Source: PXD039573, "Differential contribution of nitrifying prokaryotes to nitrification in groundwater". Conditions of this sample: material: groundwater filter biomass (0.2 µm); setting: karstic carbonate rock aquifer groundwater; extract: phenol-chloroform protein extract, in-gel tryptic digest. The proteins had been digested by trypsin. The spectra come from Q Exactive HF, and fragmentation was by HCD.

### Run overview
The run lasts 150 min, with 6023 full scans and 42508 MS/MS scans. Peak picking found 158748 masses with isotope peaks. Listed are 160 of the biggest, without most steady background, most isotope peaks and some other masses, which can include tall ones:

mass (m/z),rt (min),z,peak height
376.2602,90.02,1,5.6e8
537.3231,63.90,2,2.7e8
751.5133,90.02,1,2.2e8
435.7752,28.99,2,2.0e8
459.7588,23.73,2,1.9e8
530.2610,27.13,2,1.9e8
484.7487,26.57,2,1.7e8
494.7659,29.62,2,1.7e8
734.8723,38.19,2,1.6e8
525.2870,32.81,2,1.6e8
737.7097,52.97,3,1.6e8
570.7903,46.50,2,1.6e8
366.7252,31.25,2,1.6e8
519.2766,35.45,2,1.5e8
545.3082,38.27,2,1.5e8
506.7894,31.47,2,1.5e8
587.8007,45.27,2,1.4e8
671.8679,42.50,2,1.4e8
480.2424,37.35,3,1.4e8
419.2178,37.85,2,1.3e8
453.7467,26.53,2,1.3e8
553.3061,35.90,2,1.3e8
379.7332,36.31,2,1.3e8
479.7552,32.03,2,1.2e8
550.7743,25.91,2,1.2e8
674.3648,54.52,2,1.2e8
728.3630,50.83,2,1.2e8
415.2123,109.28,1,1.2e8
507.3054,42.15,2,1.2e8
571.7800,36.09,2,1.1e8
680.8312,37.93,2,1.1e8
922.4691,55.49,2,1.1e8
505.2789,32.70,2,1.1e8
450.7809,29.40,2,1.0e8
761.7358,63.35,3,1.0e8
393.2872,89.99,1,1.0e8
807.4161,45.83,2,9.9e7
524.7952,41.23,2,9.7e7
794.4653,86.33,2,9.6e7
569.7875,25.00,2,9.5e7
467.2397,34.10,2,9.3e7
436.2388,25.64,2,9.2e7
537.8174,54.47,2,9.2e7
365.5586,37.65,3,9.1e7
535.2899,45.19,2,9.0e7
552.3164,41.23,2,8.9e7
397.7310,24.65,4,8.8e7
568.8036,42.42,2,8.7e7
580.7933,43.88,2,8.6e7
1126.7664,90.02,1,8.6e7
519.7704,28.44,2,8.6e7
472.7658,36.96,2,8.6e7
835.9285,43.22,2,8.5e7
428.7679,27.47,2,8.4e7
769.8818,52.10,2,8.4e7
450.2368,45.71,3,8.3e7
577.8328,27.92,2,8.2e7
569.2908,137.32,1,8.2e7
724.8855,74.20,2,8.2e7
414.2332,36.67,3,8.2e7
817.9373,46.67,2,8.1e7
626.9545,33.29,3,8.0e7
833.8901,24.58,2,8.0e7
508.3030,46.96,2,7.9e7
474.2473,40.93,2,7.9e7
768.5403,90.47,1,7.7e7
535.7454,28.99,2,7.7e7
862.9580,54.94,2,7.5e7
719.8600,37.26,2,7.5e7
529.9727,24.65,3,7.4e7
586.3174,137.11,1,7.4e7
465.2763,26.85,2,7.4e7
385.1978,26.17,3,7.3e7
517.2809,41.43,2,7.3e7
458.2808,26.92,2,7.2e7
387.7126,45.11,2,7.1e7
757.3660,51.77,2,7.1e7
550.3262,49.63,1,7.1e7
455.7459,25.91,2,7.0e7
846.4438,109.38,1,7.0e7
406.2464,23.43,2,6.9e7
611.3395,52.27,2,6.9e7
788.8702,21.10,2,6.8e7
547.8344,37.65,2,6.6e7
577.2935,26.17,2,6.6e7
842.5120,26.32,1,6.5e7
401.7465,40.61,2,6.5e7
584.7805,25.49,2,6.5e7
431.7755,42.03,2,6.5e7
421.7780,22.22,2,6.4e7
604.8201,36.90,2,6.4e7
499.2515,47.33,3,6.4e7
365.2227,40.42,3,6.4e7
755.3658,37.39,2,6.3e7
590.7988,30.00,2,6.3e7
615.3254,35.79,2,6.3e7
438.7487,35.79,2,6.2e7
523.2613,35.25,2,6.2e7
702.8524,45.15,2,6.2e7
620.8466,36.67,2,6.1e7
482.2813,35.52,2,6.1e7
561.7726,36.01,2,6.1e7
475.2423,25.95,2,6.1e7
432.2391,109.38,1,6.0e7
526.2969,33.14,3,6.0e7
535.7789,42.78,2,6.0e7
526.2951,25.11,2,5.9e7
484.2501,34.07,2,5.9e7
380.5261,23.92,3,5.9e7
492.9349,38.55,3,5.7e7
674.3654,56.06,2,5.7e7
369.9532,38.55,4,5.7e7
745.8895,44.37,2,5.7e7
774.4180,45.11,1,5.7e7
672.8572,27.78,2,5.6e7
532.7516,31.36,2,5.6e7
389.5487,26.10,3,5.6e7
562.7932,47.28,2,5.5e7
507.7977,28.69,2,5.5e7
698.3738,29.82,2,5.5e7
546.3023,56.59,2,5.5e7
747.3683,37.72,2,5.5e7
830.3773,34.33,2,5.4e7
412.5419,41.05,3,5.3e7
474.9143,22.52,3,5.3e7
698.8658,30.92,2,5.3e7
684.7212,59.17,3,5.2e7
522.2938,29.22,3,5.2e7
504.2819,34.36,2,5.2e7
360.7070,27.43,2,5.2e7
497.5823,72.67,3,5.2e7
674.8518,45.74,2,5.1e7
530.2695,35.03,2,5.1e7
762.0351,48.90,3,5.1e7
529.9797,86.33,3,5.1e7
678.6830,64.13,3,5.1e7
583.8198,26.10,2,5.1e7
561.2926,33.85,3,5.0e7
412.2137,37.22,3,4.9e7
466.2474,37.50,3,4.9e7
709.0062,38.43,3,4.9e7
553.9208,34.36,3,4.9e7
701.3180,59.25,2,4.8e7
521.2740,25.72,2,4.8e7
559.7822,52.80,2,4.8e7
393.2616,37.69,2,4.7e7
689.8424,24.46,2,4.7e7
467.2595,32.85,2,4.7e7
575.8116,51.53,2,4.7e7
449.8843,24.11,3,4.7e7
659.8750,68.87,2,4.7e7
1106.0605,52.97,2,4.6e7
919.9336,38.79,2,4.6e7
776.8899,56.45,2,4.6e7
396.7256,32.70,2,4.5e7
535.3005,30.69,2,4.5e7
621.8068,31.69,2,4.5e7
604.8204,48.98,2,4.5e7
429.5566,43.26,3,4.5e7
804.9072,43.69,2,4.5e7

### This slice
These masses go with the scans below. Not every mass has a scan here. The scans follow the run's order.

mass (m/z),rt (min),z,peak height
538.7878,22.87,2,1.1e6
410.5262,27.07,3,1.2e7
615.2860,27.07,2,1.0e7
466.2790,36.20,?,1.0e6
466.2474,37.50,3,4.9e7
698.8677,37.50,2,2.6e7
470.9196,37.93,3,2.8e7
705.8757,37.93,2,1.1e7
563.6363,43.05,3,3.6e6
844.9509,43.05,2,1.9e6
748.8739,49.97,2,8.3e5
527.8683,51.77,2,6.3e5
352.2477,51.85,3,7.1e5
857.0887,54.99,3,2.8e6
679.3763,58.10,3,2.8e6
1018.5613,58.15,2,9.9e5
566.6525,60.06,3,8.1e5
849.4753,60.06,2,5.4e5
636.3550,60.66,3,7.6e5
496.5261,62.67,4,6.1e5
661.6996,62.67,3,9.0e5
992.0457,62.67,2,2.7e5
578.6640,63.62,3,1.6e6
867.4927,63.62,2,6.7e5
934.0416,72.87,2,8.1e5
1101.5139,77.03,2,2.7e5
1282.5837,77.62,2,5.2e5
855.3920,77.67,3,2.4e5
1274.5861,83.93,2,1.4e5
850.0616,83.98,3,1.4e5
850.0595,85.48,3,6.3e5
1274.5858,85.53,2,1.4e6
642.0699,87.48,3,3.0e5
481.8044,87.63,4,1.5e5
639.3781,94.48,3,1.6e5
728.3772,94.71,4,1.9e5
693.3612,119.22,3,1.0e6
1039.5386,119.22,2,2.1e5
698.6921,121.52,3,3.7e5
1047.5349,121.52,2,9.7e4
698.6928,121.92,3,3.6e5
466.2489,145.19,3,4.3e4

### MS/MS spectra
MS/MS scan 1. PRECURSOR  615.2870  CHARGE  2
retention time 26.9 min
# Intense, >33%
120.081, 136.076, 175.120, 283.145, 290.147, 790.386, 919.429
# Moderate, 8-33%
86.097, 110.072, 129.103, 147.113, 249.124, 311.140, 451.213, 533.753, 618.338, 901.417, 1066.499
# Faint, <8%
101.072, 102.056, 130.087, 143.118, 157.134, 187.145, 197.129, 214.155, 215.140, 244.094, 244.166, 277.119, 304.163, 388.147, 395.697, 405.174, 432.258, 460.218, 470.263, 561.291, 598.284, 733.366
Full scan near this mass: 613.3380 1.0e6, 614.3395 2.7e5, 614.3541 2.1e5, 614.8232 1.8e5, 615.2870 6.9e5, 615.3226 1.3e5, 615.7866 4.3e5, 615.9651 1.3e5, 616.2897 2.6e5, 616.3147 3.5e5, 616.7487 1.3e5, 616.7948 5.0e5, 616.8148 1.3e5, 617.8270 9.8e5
Best candidate: YFEGDWKER
Match confidence: 0.99
Alternative assignments: -
Fragment ions: imm E 102.056, imm F 120.081, imm Y 136.076, y1+ 175.120, int. FE-CO 249.124, int. FE 277.119, a2+ 283.145, y2+ 304.163, b2+ 311.140, y6++ 395.697, y3+ 432.258, y7-H2O++ 451.213, y7++ 460.218, y8++ 533.753, y4+ 618.338, y5+ 733.366, y6+ 790.386, y7-H2O+ 901.417, y7+ 919.429, y8+ 1066.499

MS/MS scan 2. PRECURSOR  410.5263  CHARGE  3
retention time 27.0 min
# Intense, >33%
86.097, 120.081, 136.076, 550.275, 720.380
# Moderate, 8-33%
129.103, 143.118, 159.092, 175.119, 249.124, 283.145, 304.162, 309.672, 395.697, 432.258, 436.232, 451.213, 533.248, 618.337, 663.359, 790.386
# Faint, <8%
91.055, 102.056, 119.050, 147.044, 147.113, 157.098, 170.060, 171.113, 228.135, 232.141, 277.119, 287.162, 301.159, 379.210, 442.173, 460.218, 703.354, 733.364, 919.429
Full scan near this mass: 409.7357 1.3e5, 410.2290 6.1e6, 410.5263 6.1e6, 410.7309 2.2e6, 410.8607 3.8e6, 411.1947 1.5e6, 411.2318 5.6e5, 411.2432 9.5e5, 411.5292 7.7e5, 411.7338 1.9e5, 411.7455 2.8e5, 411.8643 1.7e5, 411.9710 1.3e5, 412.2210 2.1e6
Same neutral mass as scan 1, at another charge and at about the same time. Shared peaks include that scan's y2+, y3+, y4+, y5+, y6+, y6++, y7+ and y7++.
Best candidate: YFEGDWKER
Match confidence: 0.99
Alternative assignments: -
Fragment ions: imm E 102.056, imm F 120.081, imm Y 136.076, imm W 159.092, y1+ 175.119, int. FE-CO 249.124, int. FE 277.119, a2+ 283.145, y4-NH3++ 301.159, y2+ 304.162, y4++ 309.672, y6++ 395.697, y3+ 432.258, y7-H2O++ 451.213, y7++ 460.218, y4+ 618.337, y5+ 733.364, y6+ 790.386, y7+ 919.429

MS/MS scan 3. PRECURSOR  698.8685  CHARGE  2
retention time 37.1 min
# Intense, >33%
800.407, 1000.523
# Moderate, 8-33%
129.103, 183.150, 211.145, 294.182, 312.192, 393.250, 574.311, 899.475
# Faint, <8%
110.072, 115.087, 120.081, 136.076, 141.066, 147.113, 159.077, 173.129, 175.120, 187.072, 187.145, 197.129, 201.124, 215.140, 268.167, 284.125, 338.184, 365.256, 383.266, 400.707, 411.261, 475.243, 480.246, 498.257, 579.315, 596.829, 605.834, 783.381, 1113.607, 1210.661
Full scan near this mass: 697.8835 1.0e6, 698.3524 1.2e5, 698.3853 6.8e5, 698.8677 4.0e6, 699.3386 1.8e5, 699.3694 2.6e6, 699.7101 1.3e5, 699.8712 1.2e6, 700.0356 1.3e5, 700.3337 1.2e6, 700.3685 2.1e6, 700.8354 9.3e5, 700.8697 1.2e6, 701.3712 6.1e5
Best candidate: GEPLTVPEVHYR
Match confidence: 0.99
Alternative assignments: -
Fragment ions: imm H 110.072, imm Y 136.076, a2+ 159.077, int. TV-CO 173.129, y1+ 175.120, int. PL-CO 183.150, b2+ 187.072, int. LT-CO 187.145, int. VP 197.129, int. TV 201.124, int. PL 211.145, int. LT 215.140, b3+ 284.125, int. PLT-H2O 294.182, int. PLT 312.192, y2+ 338.184, y6++ 400.707, int. PLTV 411.261, y3+ 475.243, b5-H2O+ 480.246, b5+ 498.257, y4+ 574.311, b6-H2O+ 579.315, y10-H2O++ 596.829, y10++ 605.834, y6-NH3+ 783.381, y6+ 800.407, y7+ 899.475, y8+ 1000.523, y9+ 1113.607, y10+ 1210.661

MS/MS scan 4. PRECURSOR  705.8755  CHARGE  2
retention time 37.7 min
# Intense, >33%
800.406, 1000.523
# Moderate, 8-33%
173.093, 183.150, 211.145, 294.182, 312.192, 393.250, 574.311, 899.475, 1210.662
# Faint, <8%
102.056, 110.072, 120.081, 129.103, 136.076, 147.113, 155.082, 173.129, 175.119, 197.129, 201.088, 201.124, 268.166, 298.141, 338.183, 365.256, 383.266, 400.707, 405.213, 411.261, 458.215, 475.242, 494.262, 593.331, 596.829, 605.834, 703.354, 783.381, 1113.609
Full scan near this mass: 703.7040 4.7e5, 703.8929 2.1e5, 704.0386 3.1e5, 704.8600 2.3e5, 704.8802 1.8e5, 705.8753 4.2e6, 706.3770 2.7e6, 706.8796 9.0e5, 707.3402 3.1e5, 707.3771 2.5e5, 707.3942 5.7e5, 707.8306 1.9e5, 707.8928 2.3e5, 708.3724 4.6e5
Relative to scan 3, the neutral mass is about 14.01 Da heavier. The peaks in common include that scan's y4+, y6+, y6++, y7+, y8+, y9+, y10+ and y10++. Moved by the same mass: that scan's b2+ to 201.088, b3+ to 298.141.
Best candidate: GE(me)PLTVPEVHYR
Match confidence: 0.90
Alternative assignments: -
Fragment ions: imm E 102.056, imm H 110.072, imm Y 136.076, a2+ 173.093, int. TV-CO 173.129, y1+ 175.119, int. PL-CO 183.150, int. VP 197.129, b2+ 201.088, int. TV 201.124, int. PL 211.145, int. PLT-H2O 294.182, b3+ 298.141, int. PLT 312.192, y2+ 338.183, y6++ 400.707, int. PLTV 411.261, y3-NH3+ 458.215, y3+ 475.242, b5-H2O+ 494.262, y4+ 574.311, b6-H2O+ 593.331, y10-H2O++ 596.829, y10++ 605.834, y5+ 703.354, y6-NH3+ 783.381, y6+ 800.406, y7+ 899.475, y8+ 1000.523, y9+ 1113.609, y10+ 1210.662

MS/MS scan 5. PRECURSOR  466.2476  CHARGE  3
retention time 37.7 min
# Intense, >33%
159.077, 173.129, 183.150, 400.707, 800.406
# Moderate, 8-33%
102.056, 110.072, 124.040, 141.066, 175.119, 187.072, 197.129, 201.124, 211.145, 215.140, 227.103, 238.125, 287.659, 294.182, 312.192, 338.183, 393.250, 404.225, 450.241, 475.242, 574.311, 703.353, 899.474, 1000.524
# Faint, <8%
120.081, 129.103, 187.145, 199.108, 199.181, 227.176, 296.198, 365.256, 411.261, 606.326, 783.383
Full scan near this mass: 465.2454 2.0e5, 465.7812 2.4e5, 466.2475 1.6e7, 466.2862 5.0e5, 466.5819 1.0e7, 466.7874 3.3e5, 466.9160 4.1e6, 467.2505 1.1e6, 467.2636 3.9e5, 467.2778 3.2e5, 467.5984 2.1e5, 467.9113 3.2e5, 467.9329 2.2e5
Same neutral mass as scan 3, at another charge. Recurring here: scan 3's y1+, y2+, y3+, y4+, y6+, y6++, y7+ and y8+.
Best candidate: GEPLTVPEVHYR
Match confidence: 0.99
Alternative assignments: -
Fragment ions: imm E 102.056, imm H 110.072, a2+ 159.077, int. TV-CO 173.129, y1+ 175.119, int. PL-CO 183.150, b2+ 187.072, int. LT-CO 187.145, int. VP 197.129, int. EP-CO 199.108, int. TV 201.124, int. PL 211.145, int. LT 215.140, int. EP 227.103, y3++ 238.125, y4++ 287.659, int. PLT-H2O 294.182, int. PLT 312.192, y2+ 338.183, y6++ 400.707, y10+++ 404.225, int. PLTV 411.261, y7++ 450.241, y3+ 475.242, y4+ 574.311, y5+ 703.353, y6-NH3+ 783.383, y6+ 800.406, y7+ 899.474, y8+ 1000.524

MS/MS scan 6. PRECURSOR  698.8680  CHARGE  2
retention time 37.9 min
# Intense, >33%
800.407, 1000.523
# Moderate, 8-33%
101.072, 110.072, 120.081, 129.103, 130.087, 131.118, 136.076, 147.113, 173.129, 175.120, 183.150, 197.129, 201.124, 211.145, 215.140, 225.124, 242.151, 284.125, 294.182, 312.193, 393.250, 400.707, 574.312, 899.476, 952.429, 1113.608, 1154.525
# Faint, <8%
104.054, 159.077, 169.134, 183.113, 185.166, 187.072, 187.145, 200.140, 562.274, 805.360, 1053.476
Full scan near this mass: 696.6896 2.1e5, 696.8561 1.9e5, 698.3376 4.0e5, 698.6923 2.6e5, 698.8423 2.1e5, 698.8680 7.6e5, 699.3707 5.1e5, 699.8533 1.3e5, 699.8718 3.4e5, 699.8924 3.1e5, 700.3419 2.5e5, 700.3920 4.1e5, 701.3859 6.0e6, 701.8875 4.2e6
The same neutral mass as scan 5, in a different charge state and at about the same time. Recurring here: that scan's b2+, y1+, y4+, y6+, y6++, y7+ and y8+.
Best candidate: GEPLTVPEVHYR
Match confidence: 0.99
Alternative assignments: -
Fragment ions: imm H 110.072, imm Y 136.076, a2+ 159.077, int. VP-CO 169.134, int. TV-CO 173.129, y1+ 175.120, int. TV-H2O 183.113, int. PL-CO 183.150, b2+ 187.072, int. LT-CO 187.145, int. VP 197.129, int. TV 201.124, int. PL 211.145, int. LT 215.140, b3+ 284.125, int. PLT-H2O 294.182, int. PLT 312.193, y6++ 400.707, y4+ 574.312, y6+ 800.407, y7+ 899.476, y8+ 1000.523, y9+ 1113.608

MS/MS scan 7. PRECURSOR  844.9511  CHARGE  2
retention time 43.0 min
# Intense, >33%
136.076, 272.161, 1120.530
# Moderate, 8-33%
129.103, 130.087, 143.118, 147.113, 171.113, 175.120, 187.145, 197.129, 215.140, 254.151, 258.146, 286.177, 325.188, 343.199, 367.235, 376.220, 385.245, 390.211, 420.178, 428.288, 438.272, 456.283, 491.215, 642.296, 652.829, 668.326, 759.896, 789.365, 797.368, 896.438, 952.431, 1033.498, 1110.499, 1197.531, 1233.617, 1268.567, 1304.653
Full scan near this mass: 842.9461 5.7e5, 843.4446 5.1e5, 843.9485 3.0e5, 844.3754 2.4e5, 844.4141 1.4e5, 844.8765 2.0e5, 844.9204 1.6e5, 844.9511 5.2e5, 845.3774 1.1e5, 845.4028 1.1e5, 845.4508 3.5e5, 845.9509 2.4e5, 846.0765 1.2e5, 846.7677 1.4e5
Best candidate: GITIAISHVEYETQK
Match confidence: 0.99
Alternative assignments: -
Fragment ions: y1-H2O+ 129.103, y1-NH3+ 130.087, imm Y 136.076, a2+ 143.118, y1+ 147.113, b2+ 171.113, int. IT-CO 187.145, int. IT-H2O 197.129, int. IT 215.140, b3-H2O+ 254.151, y2-NH3+ 258.146, b3+ 272.161, int. TIA 286.177, b4-H2O+ 367.235, y3+ 376.220, b4+ 385.245, a5+ 428.288, b5-H2O+ 438.272, b5+ 456.283, y11++ 652.829, y5+ 668.326, y13++ 759.896, y6+ 797.368, y7+ 896.438, y8+ 1033.498, y9+ 1120.530, y10+ 1233.617, y11+ 1304.653

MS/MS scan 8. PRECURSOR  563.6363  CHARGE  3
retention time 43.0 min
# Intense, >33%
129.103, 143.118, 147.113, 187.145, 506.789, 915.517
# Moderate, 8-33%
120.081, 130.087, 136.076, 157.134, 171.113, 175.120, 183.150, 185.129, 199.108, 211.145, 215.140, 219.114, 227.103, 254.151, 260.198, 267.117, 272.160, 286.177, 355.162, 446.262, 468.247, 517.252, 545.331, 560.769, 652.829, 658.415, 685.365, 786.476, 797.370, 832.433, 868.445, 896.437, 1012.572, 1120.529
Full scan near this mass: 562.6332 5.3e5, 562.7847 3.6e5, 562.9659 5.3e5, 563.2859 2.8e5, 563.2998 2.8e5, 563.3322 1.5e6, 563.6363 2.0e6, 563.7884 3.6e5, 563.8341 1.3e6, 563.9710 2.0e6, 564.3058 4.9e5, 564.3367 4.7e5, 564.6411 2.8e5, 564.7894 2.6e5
The same neutral mass as scan 7, in a different charge state and at about the same time. The peaks in common include that scan's b2+, b3+, y1+, y6+, y7+, y9+ and y11++.
Best candidate: GITIAISHVEYETQK
Match confidence: 0.99
Alternative assignments: -
Fragment ions: y1-H2O+ 129.103, y1-NH3+ 130.087, imm Y 136.076, a2+ 143.118, y1+ 147.113, b2+ 171.113, b3-H2O+ 254.151, b3+ 272.160, int. TIA 286.177, y8++ 517.252, y9++ 560.769, y11++ 652.829, y6+ 797.370, y7+ 896.437, y9+ 1120.529

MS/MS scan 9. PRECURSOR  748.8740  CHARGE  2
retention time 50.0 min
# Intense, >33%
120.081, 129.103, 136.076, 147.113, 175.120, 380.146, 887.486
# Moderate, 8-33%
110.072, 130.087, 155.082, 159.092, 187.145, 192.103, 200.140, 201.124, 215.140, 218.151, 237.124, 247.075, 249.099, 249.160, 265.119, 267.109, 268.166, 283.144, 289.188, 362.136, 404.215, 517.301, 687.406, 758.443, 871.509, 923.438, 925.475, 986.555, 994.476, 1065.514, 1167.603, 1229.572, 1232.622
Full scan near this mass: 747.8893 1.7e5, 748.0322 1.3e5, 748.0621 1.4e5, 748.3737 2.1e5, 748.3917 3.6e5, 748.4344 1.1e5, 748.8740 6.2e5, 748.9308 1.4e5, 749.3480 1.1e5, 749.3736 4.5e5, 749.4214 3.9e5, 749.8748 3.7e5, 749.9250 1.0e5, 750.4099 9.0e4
Best candidate: unassigned

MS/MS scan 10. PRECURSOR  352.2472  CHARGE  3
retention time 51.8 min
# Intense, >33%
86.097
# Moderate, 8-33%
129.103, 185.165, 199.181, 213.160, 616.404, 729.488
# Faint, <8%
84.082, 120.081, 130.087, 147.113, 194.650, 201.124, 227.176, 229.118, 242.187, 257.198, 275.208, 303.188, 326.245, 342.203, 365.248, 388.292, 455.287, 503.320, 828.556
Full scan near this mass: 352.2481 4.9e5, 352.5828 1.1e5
Best candidate: LLVLDLKIK
Match confidence: 0.95
Alternative assignments: -
Fragment ions: imm K-NH3 84.082, imm L/I 86.097, y1-H2O+ 129.103, y1-NH3+ 130.087, y1+ 147.113, int. LV-CO 185.165, y3++ 194.650, a2+ 199.181, int. LD-CO 201.124, int. LV 213.160, b2+ 227.176, int. LD 229.118, y2-H2O+ 242.187, b3+ 326.245, int. LDL 342.203, y6++ 365.248, y3+ 388.292, y5+ 616.404, y6+ 729.488, y7+ 828.556

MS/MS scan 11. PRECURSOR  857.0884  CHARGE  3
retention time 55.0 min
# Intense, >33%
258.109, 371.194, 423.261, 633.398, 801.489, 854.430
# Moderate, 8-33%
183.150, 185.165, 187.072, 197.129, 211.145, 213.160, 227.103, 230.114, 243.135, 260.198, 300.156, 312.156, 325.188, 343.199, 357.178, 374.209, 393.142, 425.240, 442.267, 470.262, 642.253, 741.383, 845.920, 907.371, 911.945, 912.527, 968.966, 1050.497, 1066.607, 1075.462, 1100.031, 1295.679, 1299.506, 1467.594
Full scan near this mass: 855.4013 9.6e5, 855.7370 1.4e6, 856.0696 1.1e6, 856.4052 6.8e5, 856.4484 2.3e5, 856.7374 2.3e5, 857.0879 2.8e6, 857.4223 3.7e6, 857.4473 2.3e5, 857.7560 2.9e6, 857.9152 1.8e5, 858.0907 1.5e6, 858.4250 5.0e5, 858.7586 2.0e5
Best candidate: none found

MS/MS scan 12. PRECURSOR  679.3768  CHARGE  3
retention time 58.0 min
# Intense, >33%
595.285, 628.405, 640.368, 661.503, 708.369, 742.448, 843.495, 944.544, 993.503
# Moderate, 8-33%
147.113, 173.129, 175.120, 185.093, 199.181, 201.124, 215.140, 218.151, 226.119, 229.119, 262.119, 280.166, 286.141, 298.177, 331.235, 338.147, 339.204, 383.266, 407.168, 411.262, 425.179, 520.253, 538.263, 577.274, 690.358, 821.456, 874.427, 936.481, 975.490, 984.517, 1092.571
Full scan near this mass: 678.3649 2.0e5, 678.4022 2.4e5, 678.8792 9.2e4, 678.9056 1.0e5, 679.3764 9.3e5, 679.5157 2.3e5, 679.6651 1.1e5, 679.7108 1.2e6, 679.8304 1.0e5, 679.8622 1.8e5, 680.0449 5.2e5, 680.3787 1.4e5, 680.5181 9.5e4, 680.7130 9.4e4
Best candidate: EAHSLGILDGVTTNPSLIAK
Match confidence: 0.99
Alternative assignments: -
Fragment ions: y1+ 147.113, int. PS 185.093, y2-NH3+ 201.124, y2+ 218.151, int. LD 229.119, int. PSL-H2O 280.166, int. LDG 286.141, int. PSL 298.177, y3+ 331.235, b3+ 338.147, b4-H2O+ 407.168, int. PSLI 411.262, b4+ 425.179, b5-H2O+ 520.253, b5+ 538.263, b6-H2O+ 577.274, b6+ 595.285, y6+ 628.405, b7-H2O+ 690.358, b7+ 708.369, y7+ 742.448, b8+ 821.456, y8+ 843.495, b9+ 936.481, y9+ 944.544, b10-H2O+ 975.490, b10+ 993.503, b11+ 1092.571

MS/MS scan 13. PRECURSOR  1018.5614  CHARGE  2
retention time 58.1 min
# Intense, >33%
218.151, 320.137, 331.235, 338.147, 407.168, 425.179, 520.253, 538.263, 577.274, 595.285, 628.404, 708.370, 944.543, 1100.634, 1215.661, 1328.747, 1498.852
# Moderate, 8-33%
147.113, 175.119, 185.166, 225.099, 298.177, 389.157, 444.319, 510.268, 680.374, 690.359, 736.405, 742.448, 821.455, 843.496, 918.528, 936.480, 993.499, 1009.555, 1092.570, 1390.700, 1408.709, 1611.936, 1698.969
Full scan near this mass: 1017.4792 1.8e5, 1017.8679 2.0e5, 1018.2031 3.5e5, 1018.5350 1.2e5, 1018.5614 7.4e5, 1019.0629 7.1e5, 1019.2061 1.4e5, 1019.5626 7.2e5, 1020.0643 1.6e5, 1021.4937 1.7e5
The same neutral mass as scan 12, at another charge and at about the same time. Shared peaks include scan 12's b11+, y1+, y2+, y3+, y6+, y7+, y8+ and y9+.
Best candidate: EAHSLGILDGVTTNPSLIAK
Match confidence: 0.99
Alternative assignments: -
Fragment ions: y1+ 147.113, y2+ 218.151, int. HS 225.099, int. PSL 298.177, b3-H2O+ 320.137, y3+ 331.235, b3+ 338.147, b4-H2O+ 407.168, b4+ 425.179, y4+ 444.319, a5+ 510.268, b5-H2O+ 520.253, b5+ 538.263, b6-H2O+ 577.274, b6+ 595.285, y6+ 628.404, a7+ 680.374, b7-H2O+ 690.359, b7+ 708.370, y7+ 742.448, b8+ 821.455, y8+ 843.496, b9+ 936.480, y9+ 944.543, b10+ 993.499, precursor-H2O++ 1009.555, b11+ 1092.570, y11+ 1100.634, y12+ 1215.661, y13+ 1328.747, b14-H2O+ 1390.700, b14+ 1408.709, y15+ 1498.852, y16+ 1611.936, y17+ 1698.969

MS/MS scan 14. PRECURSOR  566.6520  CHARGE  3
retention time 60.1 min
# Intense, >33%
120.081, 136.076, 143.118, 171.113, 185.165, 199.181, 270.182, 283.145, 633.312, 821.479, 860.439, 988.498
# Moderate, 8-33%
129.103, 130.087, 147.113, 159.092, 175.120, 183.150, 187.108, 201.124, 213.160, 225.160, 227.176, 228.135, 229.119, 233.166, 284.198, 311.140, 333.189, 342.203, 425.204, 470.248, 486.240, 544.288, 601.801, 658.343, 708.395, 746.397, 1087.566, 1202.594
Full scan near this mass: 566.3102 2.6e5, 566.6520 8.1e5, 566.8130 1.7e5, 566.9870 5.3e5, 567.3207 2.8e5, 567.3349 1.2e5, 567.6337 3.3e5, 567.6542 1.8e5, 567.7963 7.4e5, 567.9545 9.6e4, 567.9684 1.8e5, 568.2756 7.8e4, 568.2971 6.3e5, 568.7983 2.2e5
Best candidate: VAVLIDVQNLYHSAR
Match confidence: 0.99
Alternative assignments: -
Fragment ions: imm Y 136.076, a2+ 143.118, b2+ 171.113, y1+ 175.120, int. VL-CO 185.165, int. LI-CO 199.181, int. ID-CO 201.124, int. VL 213.160, int. LI 227.176, int. VQ 228.135, int. ID 229.119, b3+ 270.182, int. AVL 284.198, y3+ 333.189, int. LID 342.203, y4+ 470.248, y8-NH3++ 486.240, y9++ 544.288, y10++ 601.801, y5+ 633.312, y11++ 658.343, y6+ 746.397, b8-NH3+ 821.479, y7+ 860.439, y8+ 988.498, y9+ 1087.566, y10+ 1202.594

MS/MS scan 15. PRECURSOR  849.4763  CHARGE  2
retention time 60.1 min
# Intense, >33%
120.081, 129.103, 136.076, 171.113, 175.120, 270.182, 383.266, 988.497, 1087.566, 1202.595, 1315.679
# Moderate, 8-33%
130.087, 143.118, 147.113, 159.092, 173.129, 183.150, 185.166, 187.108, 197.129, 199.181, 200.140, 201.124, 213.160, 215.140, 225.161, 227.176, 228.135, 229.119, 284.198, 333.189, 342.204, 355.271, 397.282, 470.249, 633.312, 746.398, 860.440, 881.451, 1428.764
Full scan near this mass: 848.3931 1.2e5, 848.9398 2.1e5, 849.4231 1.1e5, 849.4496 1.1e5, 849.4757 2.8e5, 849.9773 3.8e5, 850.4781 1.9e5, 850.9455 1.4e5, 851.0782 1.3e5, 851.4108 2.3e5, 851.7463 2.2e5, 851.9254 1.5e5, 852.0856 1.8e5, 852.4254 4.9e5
The same neutral mass as scan 14, at another charge and at about the same time. The peaks in common include scan 14's y3+, y4+, y5+, y6+, y7+, y8+, y9+ and y10+.
Best candidate: VAVLIDVQNLYHSAR
Match confidence: 0.99
Alternative assignments: -
Fragment ions: imm Y 136.076, a2+ 143.118, b2+ 171.113, y1+ 175.120, int. VL-CO 185.166, int. LI-CO 199.181, int. VQ-CO 200.140, int. ID-CO 201.124, int. VL 213.160, int. LI 227.176, int. VQ 228.135, int. ID 229.119, b3+ 270.182, int. AVL 284.198, y3+ 333.189, int. LID 342.204, a4+ 355.271, b4+ 383.266, int. AVLI 397.282, y4+ 470.249, y5+ 633.312, y6+ 746.398, y7+ 860.440, y8+ 988.497, y9+ 1087.566, y10+ 1202.595, y11+ 1315.679, y12+ 1428.764

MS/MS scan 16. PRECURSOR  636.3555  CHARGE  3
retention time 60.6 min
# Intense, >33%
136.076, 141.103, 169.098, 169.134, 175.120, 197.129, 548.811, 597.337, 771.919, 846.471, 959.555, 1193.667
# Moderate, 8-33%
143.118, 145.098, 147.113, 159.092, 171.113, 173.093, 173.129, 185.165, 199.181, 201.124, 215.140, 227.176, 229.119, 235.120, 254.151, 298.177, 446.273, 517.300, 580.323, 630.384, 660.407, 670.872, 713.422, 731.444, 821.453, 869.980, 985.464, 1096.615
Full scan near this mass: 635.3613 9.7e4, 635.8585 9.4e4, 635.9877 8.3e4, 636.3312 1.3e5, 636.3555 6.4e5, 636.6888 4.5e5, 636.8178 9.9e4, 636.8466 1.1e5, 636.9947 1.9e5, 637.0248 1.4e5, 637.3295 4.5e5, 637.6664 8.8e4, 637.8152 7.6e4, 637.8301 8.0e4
Best candidate: PAPVTTFPHLDATIALSR
Match confidence: 0.99
Alternative assignments: -
Fragment ions: a2+ 141.103, int. AT-CO 145.098, b2+ 169.098, int. PV-CO 169.134, int. AT 173.093, int. VT-CO 173.129, y1+ 175.120, int. PV 197.129, int. VT 201.124, int. TI 215.140, int. LD 229.119, int. PH 235.120, int. PVT 298.177, y4+ 446.273, y10++ 548.811, y16+++ 580.323, y11++ 597.337, y6+ 660.407, y12++ 670.872, y7+ 731.444, y14++ 771.919, y15++ 821.453, y8+ 846.471, y16++ 869.980, y9+ 959.555, y10+ 1096.615, y11+ 1193.667

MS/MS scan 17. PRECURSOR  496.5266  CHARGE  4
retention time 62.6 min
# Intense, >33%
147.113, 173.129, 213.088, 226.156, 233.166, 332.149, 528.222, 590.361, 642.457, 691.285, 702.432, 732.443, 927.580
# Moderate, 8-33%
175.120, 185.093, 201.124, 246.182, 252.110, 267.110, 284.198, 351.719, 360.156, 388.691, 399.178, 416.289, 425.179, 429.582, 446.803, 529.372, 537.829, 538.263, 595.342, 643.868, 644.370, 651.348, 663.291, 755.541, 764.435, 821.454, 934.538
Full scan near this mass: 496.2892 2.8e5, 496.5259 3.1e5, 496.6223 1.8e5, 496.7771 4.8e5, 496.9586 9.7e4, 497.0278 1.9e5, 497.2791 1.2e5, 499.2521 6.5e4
Best candidate: FNHEYIGTEHILLGLVK
Match confidence: 0.99
Alternative assignments: -
Fragment ions: y1+ 147.113, y2+ 246.182, int. LLG 284.198, b3+ 399.178, y4+ 416.289, int. GTEH 425.179, y8++ 446.803, b4+ 528.222, y5+ 529.372, y11++ 590.361, y6+ 642.457, a5+ 663.291, b5+ 691.285, y7+ 755.541

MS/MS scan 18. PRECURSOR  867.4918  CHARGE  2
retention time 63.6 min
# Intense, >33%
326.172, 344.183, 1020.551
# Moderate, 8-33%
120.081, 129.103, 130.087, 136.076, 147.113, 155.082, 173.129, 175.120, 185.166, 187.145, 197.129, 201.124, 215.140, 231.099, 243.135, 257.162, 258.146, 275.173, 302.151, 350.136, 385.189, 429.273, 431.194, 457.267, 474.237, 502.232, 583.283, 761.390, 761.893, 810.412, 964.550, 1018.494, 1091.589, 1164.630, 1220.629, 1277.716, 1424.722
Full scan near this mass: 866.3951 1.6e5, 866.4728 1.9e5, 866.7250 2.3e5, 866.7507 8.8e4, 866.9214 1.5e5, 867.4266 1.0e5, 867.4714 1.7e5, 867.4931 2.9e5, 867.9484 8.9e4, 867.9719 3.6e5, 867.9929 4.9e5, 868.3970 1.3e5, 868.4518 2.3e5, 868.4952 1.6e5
Best candidate: TIELLAEADKYLVQK
Match confidence: 0.99
Alternative assignments: -
Fragment ions: y1-H2O+ 129.103, y1-NH3+ 130.087, imm Y 136.076, y1+ 147.113, a2+ 187.145, b2-H2O+ 197.129, b2+ 215.140, y2-H2O+ 257.162, y2-NH3+ 258.146, y2+ 275.173, b3-H2O+ 326.172, b3+ 344.183, a4+ 429.273, b4+ 457.267, y8+ 964.550, y10+ 1164.630, y11+ 1277.716

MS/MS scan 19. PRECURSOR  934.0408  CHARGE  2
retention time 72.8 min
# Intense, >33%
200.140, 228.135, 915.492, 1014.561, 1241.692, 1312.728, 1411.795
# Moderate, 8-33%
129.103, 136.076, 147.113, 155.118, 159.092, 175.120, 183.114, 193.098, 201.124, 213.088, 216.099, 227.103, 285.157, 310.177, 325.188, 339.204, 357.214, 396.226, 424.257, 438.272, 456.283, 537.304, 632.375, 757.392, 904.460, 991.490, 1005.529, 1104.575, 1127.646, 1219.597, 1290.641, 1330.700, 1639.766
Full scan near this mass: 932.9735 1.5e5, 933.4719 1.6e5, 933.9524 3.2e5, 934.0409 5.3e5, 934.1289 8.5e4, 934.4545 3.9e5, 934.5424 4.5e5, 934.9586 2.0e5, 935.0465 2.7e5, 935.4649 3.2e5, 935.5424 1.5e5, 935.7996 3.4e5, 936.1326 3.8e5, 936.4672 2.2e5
Best candidate: no peptide assigned

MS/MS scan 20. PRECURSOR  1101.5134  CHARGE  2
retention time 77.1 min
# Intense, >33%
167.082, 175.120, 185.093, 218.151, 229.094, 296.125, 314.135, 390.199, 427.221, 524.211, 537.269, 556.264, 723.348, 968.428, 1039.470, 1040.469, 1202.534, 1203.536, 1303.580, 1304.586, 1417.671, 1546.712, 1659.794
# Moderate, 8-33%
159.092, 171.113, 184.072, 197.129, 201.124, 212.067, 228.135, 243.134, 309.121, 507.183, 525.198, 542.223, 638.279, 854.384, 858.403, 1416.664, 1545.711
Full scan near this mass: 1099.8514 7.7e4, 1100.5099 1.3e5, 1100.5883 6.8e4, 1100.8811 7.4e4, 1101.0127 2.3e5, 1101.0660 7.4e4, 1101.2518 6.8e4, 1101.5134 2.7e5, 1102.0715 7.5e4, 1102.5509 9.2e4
Best candidate: NNPSEIELTYANMWFGDAK via the M+2 peak
Match confidence: 0.99
Alternative assignments: -
Fragment ions: imm W 159.092, int. PS-H2O 167.082, int. PS 185.093, y2-NH3+ 201.124, b2-NH3+ 212.067, y2+ 218.151, b2+ 229.094, int. EI 243.134, int. PSE-H2O 296.125, b3-NH3+ 309.121, int. PSE 314.135, y4+ 390.199, int. PSEI 427.221, b5-H2O+ 524.211, b5-NH3+ 525.198, y5+ 537.269, b5+ 542.223, int. PSEIE 556.264, b6-NH3+ 638.279, y6+ 723.348, y7+ 854.384, y8+ 968.428, y9+ 1039.470, y9+ isotope 1040.469, y10+ 1202.534, y10+ isotope 1203.536, y11+ 1303.580, y11+ isotope 1304.586, y12+ 1416.664, y12+ isotope 1417.671, y13+ 1545.711, y13+ isotope 1546.712

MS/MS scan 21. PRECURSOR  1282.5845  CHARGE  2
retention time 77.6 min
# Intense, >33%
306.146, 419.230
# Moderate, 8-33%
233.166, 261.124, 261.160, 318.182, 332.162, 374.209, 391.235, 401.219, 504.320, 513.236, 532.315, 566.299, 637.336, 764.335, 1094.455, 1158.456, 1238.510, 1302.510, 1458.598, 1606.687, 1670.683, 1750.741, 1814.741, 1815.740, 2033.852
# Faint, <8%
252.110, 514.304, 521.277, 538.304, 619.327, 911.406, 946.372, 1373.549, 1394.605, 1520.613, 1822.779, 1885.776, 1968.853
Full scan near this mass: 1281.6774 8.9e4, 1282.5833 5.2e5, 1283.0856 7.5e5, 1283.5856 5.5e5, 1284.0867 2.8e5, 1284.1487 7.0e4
Best candidate: TGFIIFAGSPDGVM(ox)DEFHNPYAY
Match confidence: 0.99
Alternative assignments: -
Fragment ions: int. FI-CO 233.166, int. HN 252.110, int. PY 261.124, int. FI 261.160, b3+ 306.146, int. GFI 318.182, int. PYA 332.162, a4+ 391.235, b4-H2O+ 401.219, b4+ 419.230, a5+ 504.320, y4+ 513.236, b5-H2O+ 514.304, b5+ 532.315, y6+ 764.335, y7+ 911.406, y10-CH4SO+ 1238.510, y10+ 1302.510, y12-CH4SO+ 1394.605, y12+ 1458.598, y14-CH4SO+ 1606.687, y14+ 1670.683, y16-CH4SO+ 1750.741, y16+ 1814.741, y16+ isotope 1815.740, y17+ 1885.776, y18-CH4SO+ 1968.853

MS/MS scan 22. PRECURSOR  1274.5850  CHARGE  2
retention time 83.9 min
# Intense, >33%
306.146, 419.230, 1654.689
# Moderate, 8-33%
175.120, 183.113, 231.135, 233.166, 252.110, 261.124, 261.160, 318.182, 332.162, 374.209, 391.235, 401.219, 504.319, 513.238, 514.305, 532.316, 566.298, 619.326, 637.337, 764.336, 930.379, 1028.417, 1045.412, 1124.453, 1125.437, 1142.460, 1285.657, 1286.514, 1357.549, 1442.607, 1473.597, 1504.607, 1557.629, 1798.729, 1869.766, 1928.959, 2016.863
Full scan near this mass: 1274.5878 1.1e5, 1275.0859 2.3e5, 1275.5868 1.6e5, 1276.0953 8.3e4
Against scan 21, this peptide measures about 16.00 Da lighter. The peaks in common include scan 21's b3+, b4+, b5+, y4+ and y6+. Shifted by that mass: scan 21's y10+ to 1286.514, y12+ to 1442.607, y14+ to 1654.689, y16+ to 1798.729, y17+ to 1869.766.
Best candidate: TGFIIFAGSPDGVMDEFHNPYAY
Match confidence: 0.99
Alternative assignments: -
Fragment ions: int. FI-CO 233.166, int. HN 252.110, int. PY 261.124, int. FI 261.160, b3+ 306.146, int. GFI 318.182, int. PYA 332.162, a4+ 391.235, b4-H2O+ 401.219, b4+ 419.230, a5+ 504.319, y4+ 513.238, b5-H2O+ 514.305, b5+ 532.316, y6+ 764.336, y10+ 1286.514, y12+ 1442.607, y13+ 1557.629, y14+ 1654.689, y16+ 1798.729, y17+ 1869.766, y18+ 2016.863

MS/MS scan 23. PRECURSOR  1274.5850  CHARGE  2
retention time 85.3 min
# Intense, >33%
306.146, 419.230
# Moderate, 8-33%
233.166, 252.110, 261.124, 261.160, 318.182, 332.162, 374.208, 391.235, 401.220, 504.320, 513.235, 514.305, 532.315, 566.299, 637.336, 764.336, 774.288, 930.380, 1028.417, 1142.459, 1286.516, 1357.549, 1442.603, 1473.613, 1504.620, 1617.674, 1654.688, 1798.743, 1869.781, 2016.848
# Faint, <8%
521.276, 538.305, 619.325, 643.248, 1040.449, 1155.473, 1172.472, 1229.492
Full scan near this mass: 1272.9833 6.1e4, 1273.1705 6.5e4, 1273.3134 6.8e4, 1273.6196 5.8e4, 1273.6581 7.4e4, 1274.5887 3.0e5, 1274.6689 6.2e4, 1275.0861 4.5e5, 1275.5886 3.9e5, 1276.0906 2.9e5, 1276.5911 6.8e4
Same precursor as scan 22. Shared peaks include that scan's y4+, y6+, y10+, y12+, y14+, y16+, y17+ and y18+.
Best candidate: TGFIIFAGSPDGVMDEFHNPYAY
Match confidence: 0.99
Alternative assignments: -
Fragment ions: int. FI-CO 233.166, int. HN 252.110, int. PY 261.124, int. FI 261.160, b3+ 306.146, int. GFI 318.182, int. PYA 332.162, a4+ 391.235, b4-H2O+ 401.220, b4+ 419.230, a5+ 504.320, y4+ 513.235, b5-H2O+ 514.305, b5+ 532.315, y6+ 764.336, y8+ 1040.449, y9+ 1155.473, y10+ 1286.516, y12+ 1442.603, y14+ 1654.688, y16+ 1798.743, y17+ 1869.781, y18+ 2016.848

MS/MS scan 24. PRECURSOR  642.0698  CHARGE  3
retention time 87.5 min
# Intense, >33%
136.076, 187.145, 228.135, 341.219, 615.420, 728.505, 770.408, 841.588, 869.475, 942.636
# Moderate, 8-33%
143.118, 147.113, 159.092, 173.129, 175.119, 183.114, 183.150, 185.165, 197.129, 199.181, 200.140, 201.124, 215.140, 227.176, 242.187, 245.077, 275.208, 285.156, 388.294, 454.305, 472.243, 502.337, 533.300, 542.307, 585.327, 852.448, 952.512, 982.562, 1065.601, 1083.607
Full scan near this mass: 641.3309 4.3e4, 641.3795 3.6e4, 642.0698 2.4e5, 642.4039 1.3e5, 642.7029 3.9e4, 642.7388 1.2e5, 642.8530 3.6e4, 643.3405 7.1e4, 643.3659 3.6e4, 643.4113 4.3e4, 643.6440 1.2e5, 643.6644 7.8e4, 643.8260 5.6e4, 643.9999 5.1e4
Best candidate: INGIKEDVITILLNLKK
Match confidence: 0.99
Alternative assignments: -
Fragment ions: y1+ 147.113, int. IT-CO 187.145, int. IT-H2O 197.129, int. IL-CO 199.181, a2+ 200.140, int. IT 215.140, int. IL 227.176, b2+ 228.135, int. IK 242.187, int. ED 245.077, y2+ 275.208, b3+ 285.156, int. LLN 341.219, y3+ 388.294, int. ILLN 454.305, int. KEDV 472.243, y4+ 502.337, b10-H2O++ 533.300, b10++ 542.307, y5+ 615.420, y6+ 728.505, b7+ 770.408, y7+ 841.588, b8-NH3+ 852.448, b8+ 869.475, y8+ 942.636, b9+ 982.562, b10-H2O+ 1065.601, b10+ 1083.607

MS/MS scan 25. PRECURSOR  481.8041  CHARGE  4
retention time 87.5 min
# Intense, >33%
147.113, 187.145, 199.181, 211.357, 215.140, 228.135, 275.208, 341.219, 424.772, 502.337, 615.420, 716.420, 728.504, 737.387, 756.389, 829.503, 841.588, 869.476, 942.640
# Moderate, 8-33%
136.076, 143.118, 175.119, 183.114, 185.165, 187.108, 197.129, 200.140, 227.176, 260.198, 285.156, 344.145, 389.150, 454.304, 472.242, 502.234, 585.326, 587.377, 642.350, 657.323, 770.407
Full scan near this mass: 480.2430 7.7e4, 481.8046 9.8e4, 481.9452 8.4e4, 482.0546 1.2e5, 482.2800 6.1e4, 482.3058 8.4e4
Same neutral mass as scan 24, at another charge and at about the same time. Recurring here: that scan's b8+, y1+, y2+, y4+, y5+, y6+, y7+ and y8+.
Best candidate: INGIKEDVITILLNLKK
Match confidence: 0.99
Alternative assignments: -
Fragment ions: y1+ 147.113, a2+ 200.140, b2+ 228.135, y2+ 275.208, b3+ 285.156, int. LLN 341.219, int. EDV 344.145, int. ILLN 454.304, int. KEDV 472.242, y4+ 502.337, y5+ 615.420, y6+ 728.504, b7+ 770.407, y7+ 841.588, b8+ 869.476, y8+ 942.640

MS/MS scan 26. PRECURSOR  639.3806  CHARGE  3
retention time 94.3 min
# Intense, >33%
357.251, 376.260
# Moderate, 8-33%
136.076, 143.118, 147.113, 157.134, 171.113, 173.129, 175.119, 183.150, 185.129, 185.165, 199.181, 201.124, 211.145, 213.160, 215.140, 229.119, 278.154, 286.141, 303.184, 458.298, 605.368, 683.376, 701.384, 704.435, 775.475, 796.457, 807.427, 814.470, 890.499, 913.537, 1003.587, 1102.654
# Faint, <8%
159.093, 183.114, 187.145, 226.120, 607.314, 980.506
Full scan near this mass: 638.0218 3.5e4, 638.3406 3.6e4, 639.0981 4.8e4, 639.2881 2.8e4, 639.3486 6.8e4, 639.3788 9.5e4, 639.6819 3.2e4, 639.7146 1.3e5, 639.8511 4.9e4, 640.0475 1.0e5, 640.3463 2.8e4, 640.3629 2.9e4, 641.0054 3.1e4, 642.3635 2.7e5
Best candidate: DKVSIGTIVLDAVFTPIK
Match confidence: 0.99
Alternative assignments: -
Fragment ions: int. IG-CO 143.118, y1+ 147.113, int. IG 171.113, int. SI-CO 173.129, int. SI-H2O 183.114, int. PI-CO 183.150, int. IV-CO 185.165, int. TI-CO 187.145, int. SI 201.124, int. PI 211.145, int. IV 213.160, int. TI 215.140, b2-H2O+ 226.120, int. LD 229.119, int. DAV 286.141, y5++ 303.184, y3+ 357.251, y4+ 458.298, y5+ 605.368, b7-H2O+ 683.376, b7+ 701.384, y6+ 704.435, y7+ 775.475, b8-H2O+ 796.457, b8+ 814.470, y8+ 890.499, b9+ 913.537, y9+ 1003.587, y10+ 1102.654

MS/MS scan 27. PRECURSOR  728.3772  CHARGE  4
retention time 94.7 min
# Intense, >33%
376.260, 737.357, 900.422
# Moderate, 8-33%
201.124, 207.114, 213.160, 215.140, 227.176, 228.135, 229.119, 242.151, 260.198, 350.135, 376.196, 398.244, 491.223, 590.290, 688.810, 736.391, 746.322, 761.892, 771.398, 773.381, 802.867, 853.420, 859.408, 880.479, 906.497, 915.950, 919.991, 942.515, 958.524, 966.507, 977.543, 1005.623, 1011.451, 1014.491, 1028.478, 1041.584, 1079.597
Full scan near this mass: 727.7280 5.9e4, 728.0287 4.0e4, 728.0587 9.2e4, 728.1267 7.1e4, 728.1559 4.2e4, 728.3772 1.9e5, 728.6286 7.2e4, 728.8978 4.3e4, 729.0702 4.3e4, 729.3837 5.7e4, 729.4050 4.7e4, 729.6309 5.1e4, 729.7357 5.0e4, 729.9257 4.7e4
Best candidate: NHPEVYLIILLIDERPEEVTDMDR via the M+1 peak
Match confidence: 0.90
Alternative assignments: -
Fragment ions: y11++ 688.810, y12++ 746.322, y13++ 802.867, b7+ 853.420, y14++ 859.408, y15++ 915.950, b8+ 966.507, b9+ 1079.597

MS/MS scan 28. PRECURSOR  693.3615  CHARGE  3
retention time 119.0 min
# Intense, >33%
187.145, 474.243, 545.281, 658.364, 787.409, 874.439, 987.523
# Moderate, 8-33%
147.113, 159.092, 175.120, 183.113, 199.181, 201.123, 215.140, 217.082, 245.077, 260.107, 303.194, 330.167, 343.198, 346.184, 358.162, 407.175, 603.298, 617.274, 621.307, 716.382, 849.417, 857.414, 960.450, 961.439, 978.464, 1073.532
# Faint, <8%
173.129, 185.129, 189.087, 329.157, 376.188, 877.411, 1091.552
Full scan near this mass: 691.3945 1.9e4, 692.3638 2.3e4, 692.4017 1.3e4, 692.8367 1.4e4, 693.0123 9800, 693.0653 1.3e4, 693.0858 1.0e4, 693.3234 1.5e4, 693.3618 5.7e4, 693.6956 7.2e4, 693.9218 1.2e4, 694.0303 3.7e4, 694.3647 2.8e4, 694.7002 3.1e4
Best candidate: TIQMFLDEIISELAQGNR
Match confidence: 0.99
Alternative assignments: -
Fragment ions: int. IS-CO 173.129, y1+ 175.120, int. IS-H2O 183.113, int. LA 185.129, a2+ 187.145, int. SE-CO 189.087, int. IS 201.123, b2+ 215.140, int. SE 217.082, int. DE 245.077, int. QM 260.107, y3-NH3+ 329.157, int. ISE 330.167, b3+ 343.198, y3+ 346.184, int. LDE 358.162, int. FLD 376.188, int. QMF 407.175, b4+ 474.243, y5+ 545.281, b5-H2O+ 603.298, b5+ 621.307, y6+ 658.364, b6-H2O+ 716.382, y7+ 787.409, b7+ 849.417, y8-NH3+ 857.414, y8+ 874.439, b8-H2O+ 960.450, b8-NH3+ 961.439, b8+ 978.464, y9+ 987.523, b9-H2O+ 1073.532, b9+ 1091.552

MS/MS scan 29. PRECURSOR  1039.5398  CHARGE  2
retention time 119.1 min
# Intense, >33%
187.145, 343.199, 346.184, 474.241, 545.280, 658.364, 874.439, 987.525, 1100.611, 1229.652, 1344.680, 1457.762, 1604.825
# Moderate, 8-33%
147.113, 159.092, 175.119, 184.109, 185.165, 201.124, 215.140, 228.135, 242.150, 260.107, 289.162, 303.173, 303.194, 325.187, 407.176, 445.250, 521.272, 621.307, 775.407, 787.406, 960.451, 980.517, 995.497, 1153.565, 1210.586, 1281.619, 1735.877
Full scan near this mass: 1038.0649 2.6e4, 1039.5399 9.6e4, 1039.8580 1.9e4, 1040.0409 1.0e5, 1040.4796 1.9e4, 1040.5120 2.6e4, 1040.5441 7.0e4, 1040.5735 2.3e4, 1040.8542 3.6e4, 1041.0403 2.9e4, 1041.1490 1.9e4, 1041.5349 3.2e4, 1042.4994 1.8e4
Same neutral mass as scan 28, in a different charge state and at about the same time. Shared peaks include that scan's b5+, y1+, y3+, y5+, y6+, y7+, y8+ and y9+.
Best candidate: TIQMFLDEIISELAQGNR
Match confidence: 0.99
Alternative assignments: -
Fragment ions: y1+ 175.119, a2+ 187.145, int. IS 201.124, b2+ 215.140, int. IQ 242.150, int. QM 260.107, y2+ 289.162, b3-H2O+ 325.187, b3+ 343.199, y3+ 346.184, int. QMF 407.176, b4+ 474.241, y5+ 545.280, b5+ 621.307, y6+ 658.364, y7+ 787.406, y8+ 874.439, b8-H2O+ 960.451, y9+ 987.525, y10+ 1100.611, y11+ 1229.652, y12+ 1344.680, y13+ 1457.762, b14+ 1604.825, y15+ 1735.877

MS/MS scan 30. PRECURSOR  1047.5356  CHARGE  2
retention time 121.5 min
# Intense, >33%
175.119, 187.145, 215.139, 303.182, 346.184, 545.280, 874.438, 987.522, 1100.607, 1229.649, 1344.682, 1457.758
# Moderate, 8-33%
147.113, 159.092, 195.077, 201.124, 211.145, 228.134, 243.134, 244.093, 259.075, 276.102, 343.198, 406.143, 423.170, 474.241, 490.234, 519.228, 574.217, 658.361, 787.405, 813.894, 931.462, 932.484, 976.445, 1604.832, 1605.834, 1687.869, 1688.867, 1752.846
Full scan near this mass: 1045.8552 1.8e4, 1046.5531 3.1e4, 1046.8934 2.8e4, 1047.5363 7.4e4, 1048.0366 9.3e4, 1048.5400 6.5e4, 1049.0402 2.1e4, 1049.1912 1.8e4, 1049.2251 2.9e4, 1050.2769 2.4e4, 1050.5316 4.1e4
Relative to scan 29, this peptide measures about 15.99 Da heavier. Shared peaks include scan 29's y6+, y7+, y8+, y9+, y10+, y11+, y12+ and y13+. Moved by the same mass: that scan's b4+ to 490.234.
Best candidate: TIQM(ox)FLDEIISELAQGNR
Match confidence: 0.99
Alternative assignments: -
Fragment ions: y1+ 175.119, a2+ 187.145, int. IS 201.124, b2+ 215.139, int. EI 243.134, int. QM(ox) 276.102, b3+ 343.198, y3+ 346.184, int. QM(ox)F 423.170, y4+ 474.241, b4+ 490.234, y5+ 545.280, y6+ 658.361, y7+ 787.405, y8+ 874.438, y16-H2O++ 931.462, b8-H2O+ 976.445, y9+ 987.522, y10+ 1100.607, y11+ 1229.649, y12+ 1344.682, y13+ 1457.758, y14+ 1604.832, y14+ isotope 1605.834, y15-CH4SO+ 1687.869, y15-CH4SO+ isotope 1688.867

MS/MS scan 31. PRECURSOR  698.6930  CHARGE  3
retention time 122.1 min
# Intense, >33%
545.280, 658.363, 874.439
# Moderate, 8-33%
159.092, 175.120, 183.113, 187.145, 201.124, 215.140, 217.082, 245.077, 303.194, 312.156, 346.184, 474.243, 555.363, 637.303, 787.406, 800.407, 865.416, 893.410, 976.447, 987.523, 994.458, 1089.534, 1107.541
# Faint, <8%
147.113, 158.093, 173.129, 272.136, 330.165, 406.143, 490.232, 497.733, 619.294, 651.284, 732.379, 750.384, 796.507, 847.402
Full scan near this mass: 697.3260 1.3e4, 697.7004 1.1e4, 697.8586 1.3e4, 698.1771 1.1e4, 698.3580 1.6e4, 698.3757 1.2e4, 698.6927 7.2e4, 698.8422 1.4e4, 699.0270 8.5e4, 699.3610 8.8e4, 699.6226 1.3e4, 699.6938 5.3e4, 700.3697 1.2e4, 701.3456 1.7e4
Same neutral mass as scan 30, at another charge. The peaks in common include scan 30's y1+, y3+, y4+, y5+, y6+, y7+, y8+ and y9+.
Best candidate: TIQM(ox)FLDEIISELAQGNR
Match confidence: 0.99
Alternative assignments: -
Fragment ions: y1-NH3+ 158.093, int. IS-CO 173.129, y1+ 175.120, int. IS-H2O 183.113, a2+ 187.145, int. IS 201.124, b2+ 215.140, int. SE 217.082, int. DE 245.077, y2-NH3+ 272.136, int. ISE-H2O 312.156, int. ISE 330.165, y3+ 346.184, y4+ 474.243, b4+ 490.232, y5+ 545.280, b5-H2O+ 619.294, b5+ 637.303, y6+ 658.363, b6-H2O+ 732.379, b6+ 750.384, y7+ 787.406, b7-H2O+ 847.402, b7+ 865.416, y8+ 874.439, b8-H2O+ 976.447, y9+ 987.523, b8+ 994.458, b9-H2O+ 1089.534, b9+ 1107.541

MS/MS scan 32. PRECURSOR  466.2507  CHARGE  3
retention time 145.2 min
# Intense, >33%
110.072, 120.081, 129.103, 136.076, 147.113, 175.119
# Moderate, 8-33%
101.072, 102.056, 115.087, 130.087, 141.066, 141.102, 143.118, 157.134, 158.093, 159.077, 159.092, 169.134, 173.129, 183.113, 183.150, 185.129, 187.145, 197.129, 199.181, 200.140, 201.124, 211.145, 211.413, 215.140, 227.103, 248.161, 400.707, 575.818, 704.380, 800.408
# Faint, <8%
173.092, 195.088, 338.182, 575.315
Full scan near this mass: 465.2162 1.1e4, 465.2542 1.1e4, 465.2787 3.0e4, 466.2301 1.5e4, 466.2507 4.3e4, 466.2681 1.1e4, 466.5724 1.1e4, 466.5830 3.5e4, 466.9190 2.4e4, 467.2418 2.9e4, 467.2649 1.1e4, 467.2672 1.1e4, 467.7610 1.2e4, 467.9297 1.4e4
Same neutral mass as scan 3, in a different charge state, but 108 min later. Shared peaks include scan 3's y1+, y2+, y6+ and y6++.
Best candidate: GEPLTVPEVHYR
Match confidence: 0.80
Alternative assignments: -
Fragment ions: imm E 102.056, imm H 110.072, imm Y 136.076, y1-NH3+ 158.093, a2+ 159.077, y1+ 175.119, y2+ 338.182, y6++ 400.707, y6+ 800.408

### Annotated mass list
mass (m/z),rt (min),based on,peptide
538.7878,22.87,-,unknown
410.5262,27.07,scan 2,YFEGDWKER
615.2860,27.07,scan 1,YFEGDWKER
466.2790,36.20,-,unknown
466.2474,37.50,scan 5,GEPLTVPEVHYR
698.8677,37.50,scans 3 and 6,GEPLTVPEVHYR
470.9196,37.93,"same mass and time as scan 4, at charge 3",GE(me)PLTVPEVHYR
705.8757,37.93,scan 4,GE(me)PLTVPEVHYR
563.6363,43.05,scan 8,GITIAISHVEYETQK
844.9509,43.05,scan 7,GITIAISHVEYETQK
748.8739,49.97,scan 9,unknown
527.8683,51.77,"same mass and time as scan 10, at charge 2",LLVLDLKIK
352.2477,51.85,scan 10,LLVLDLKIK
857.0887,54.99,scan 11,unknown
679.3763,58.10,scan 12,EAHSLGILDGVTTNPSLIAK
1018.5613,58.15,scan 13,EAHSLGILDGVTTNPSLIAK
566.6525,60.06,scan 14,VAVLIDVQNLYHSAR
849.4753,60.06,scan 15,VAVLIDVQNLYHSAR
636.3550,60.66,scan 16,PAPVTTFPHLDATIALSR
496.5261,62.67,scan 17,FNHEYIGTEHILLGLVK
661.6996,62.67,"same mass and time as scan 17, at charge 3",FNHEYIGTEHILLGLVK
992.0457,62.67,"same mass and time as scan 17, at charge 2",FNHEYIGTEHILLGLVK
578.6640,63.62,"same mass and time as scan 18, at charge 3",TIELLAEADKYLVQK
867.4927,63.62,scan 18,TIELLAEADKYLVQK
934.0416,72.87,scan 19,unknown
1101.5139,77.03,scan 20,NNPSEIELTYANMWFGDAK via the M+2 peak
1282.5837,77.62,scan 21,TGFIIFAGSPDGVM(ox)DEFHNPYAY
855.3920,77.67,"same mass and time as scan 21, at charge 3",TGFIIFAGSPDGVM(ox)DEFHNPYAY
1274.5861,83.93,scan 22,TGFIIFAGSPDGVMDEFHNPYAY
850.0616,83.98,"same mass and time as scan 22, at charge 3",TGFIIFAGSPDGVMDEFHNPYAY
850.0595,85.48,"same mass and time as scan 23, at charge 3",TGFIIFAGSPDGVMDEFHNPYAY
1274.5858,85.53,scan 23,TGFIIFAGSPDGVMDEFHNPYAY
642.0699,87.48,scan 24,INGIKEDVITILLNLKK
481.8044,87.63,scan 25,INGIKEDVITILLNLKK
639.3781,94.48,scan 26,DKVSIGTIVLDAVFTPIK
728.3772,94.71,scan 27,NHPEVYLIILLIDERPEEVTDMDR via the M+1 peak
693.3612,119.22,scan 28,TIQMFLDEIISELAQGNR
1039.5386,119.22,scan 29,TIQMFLDEIISELAQGNR
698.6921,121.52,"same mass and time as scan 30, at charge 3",TIQM(ox)FLDEIISELAQGNR
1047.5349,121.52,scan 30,TIQM(ox)FLDEIISELAQGNR
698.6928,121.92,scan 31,TIQM(ox)FLDEIISELAQGNR
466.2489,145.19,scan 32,GEPLTVPEVHYR (uncertain)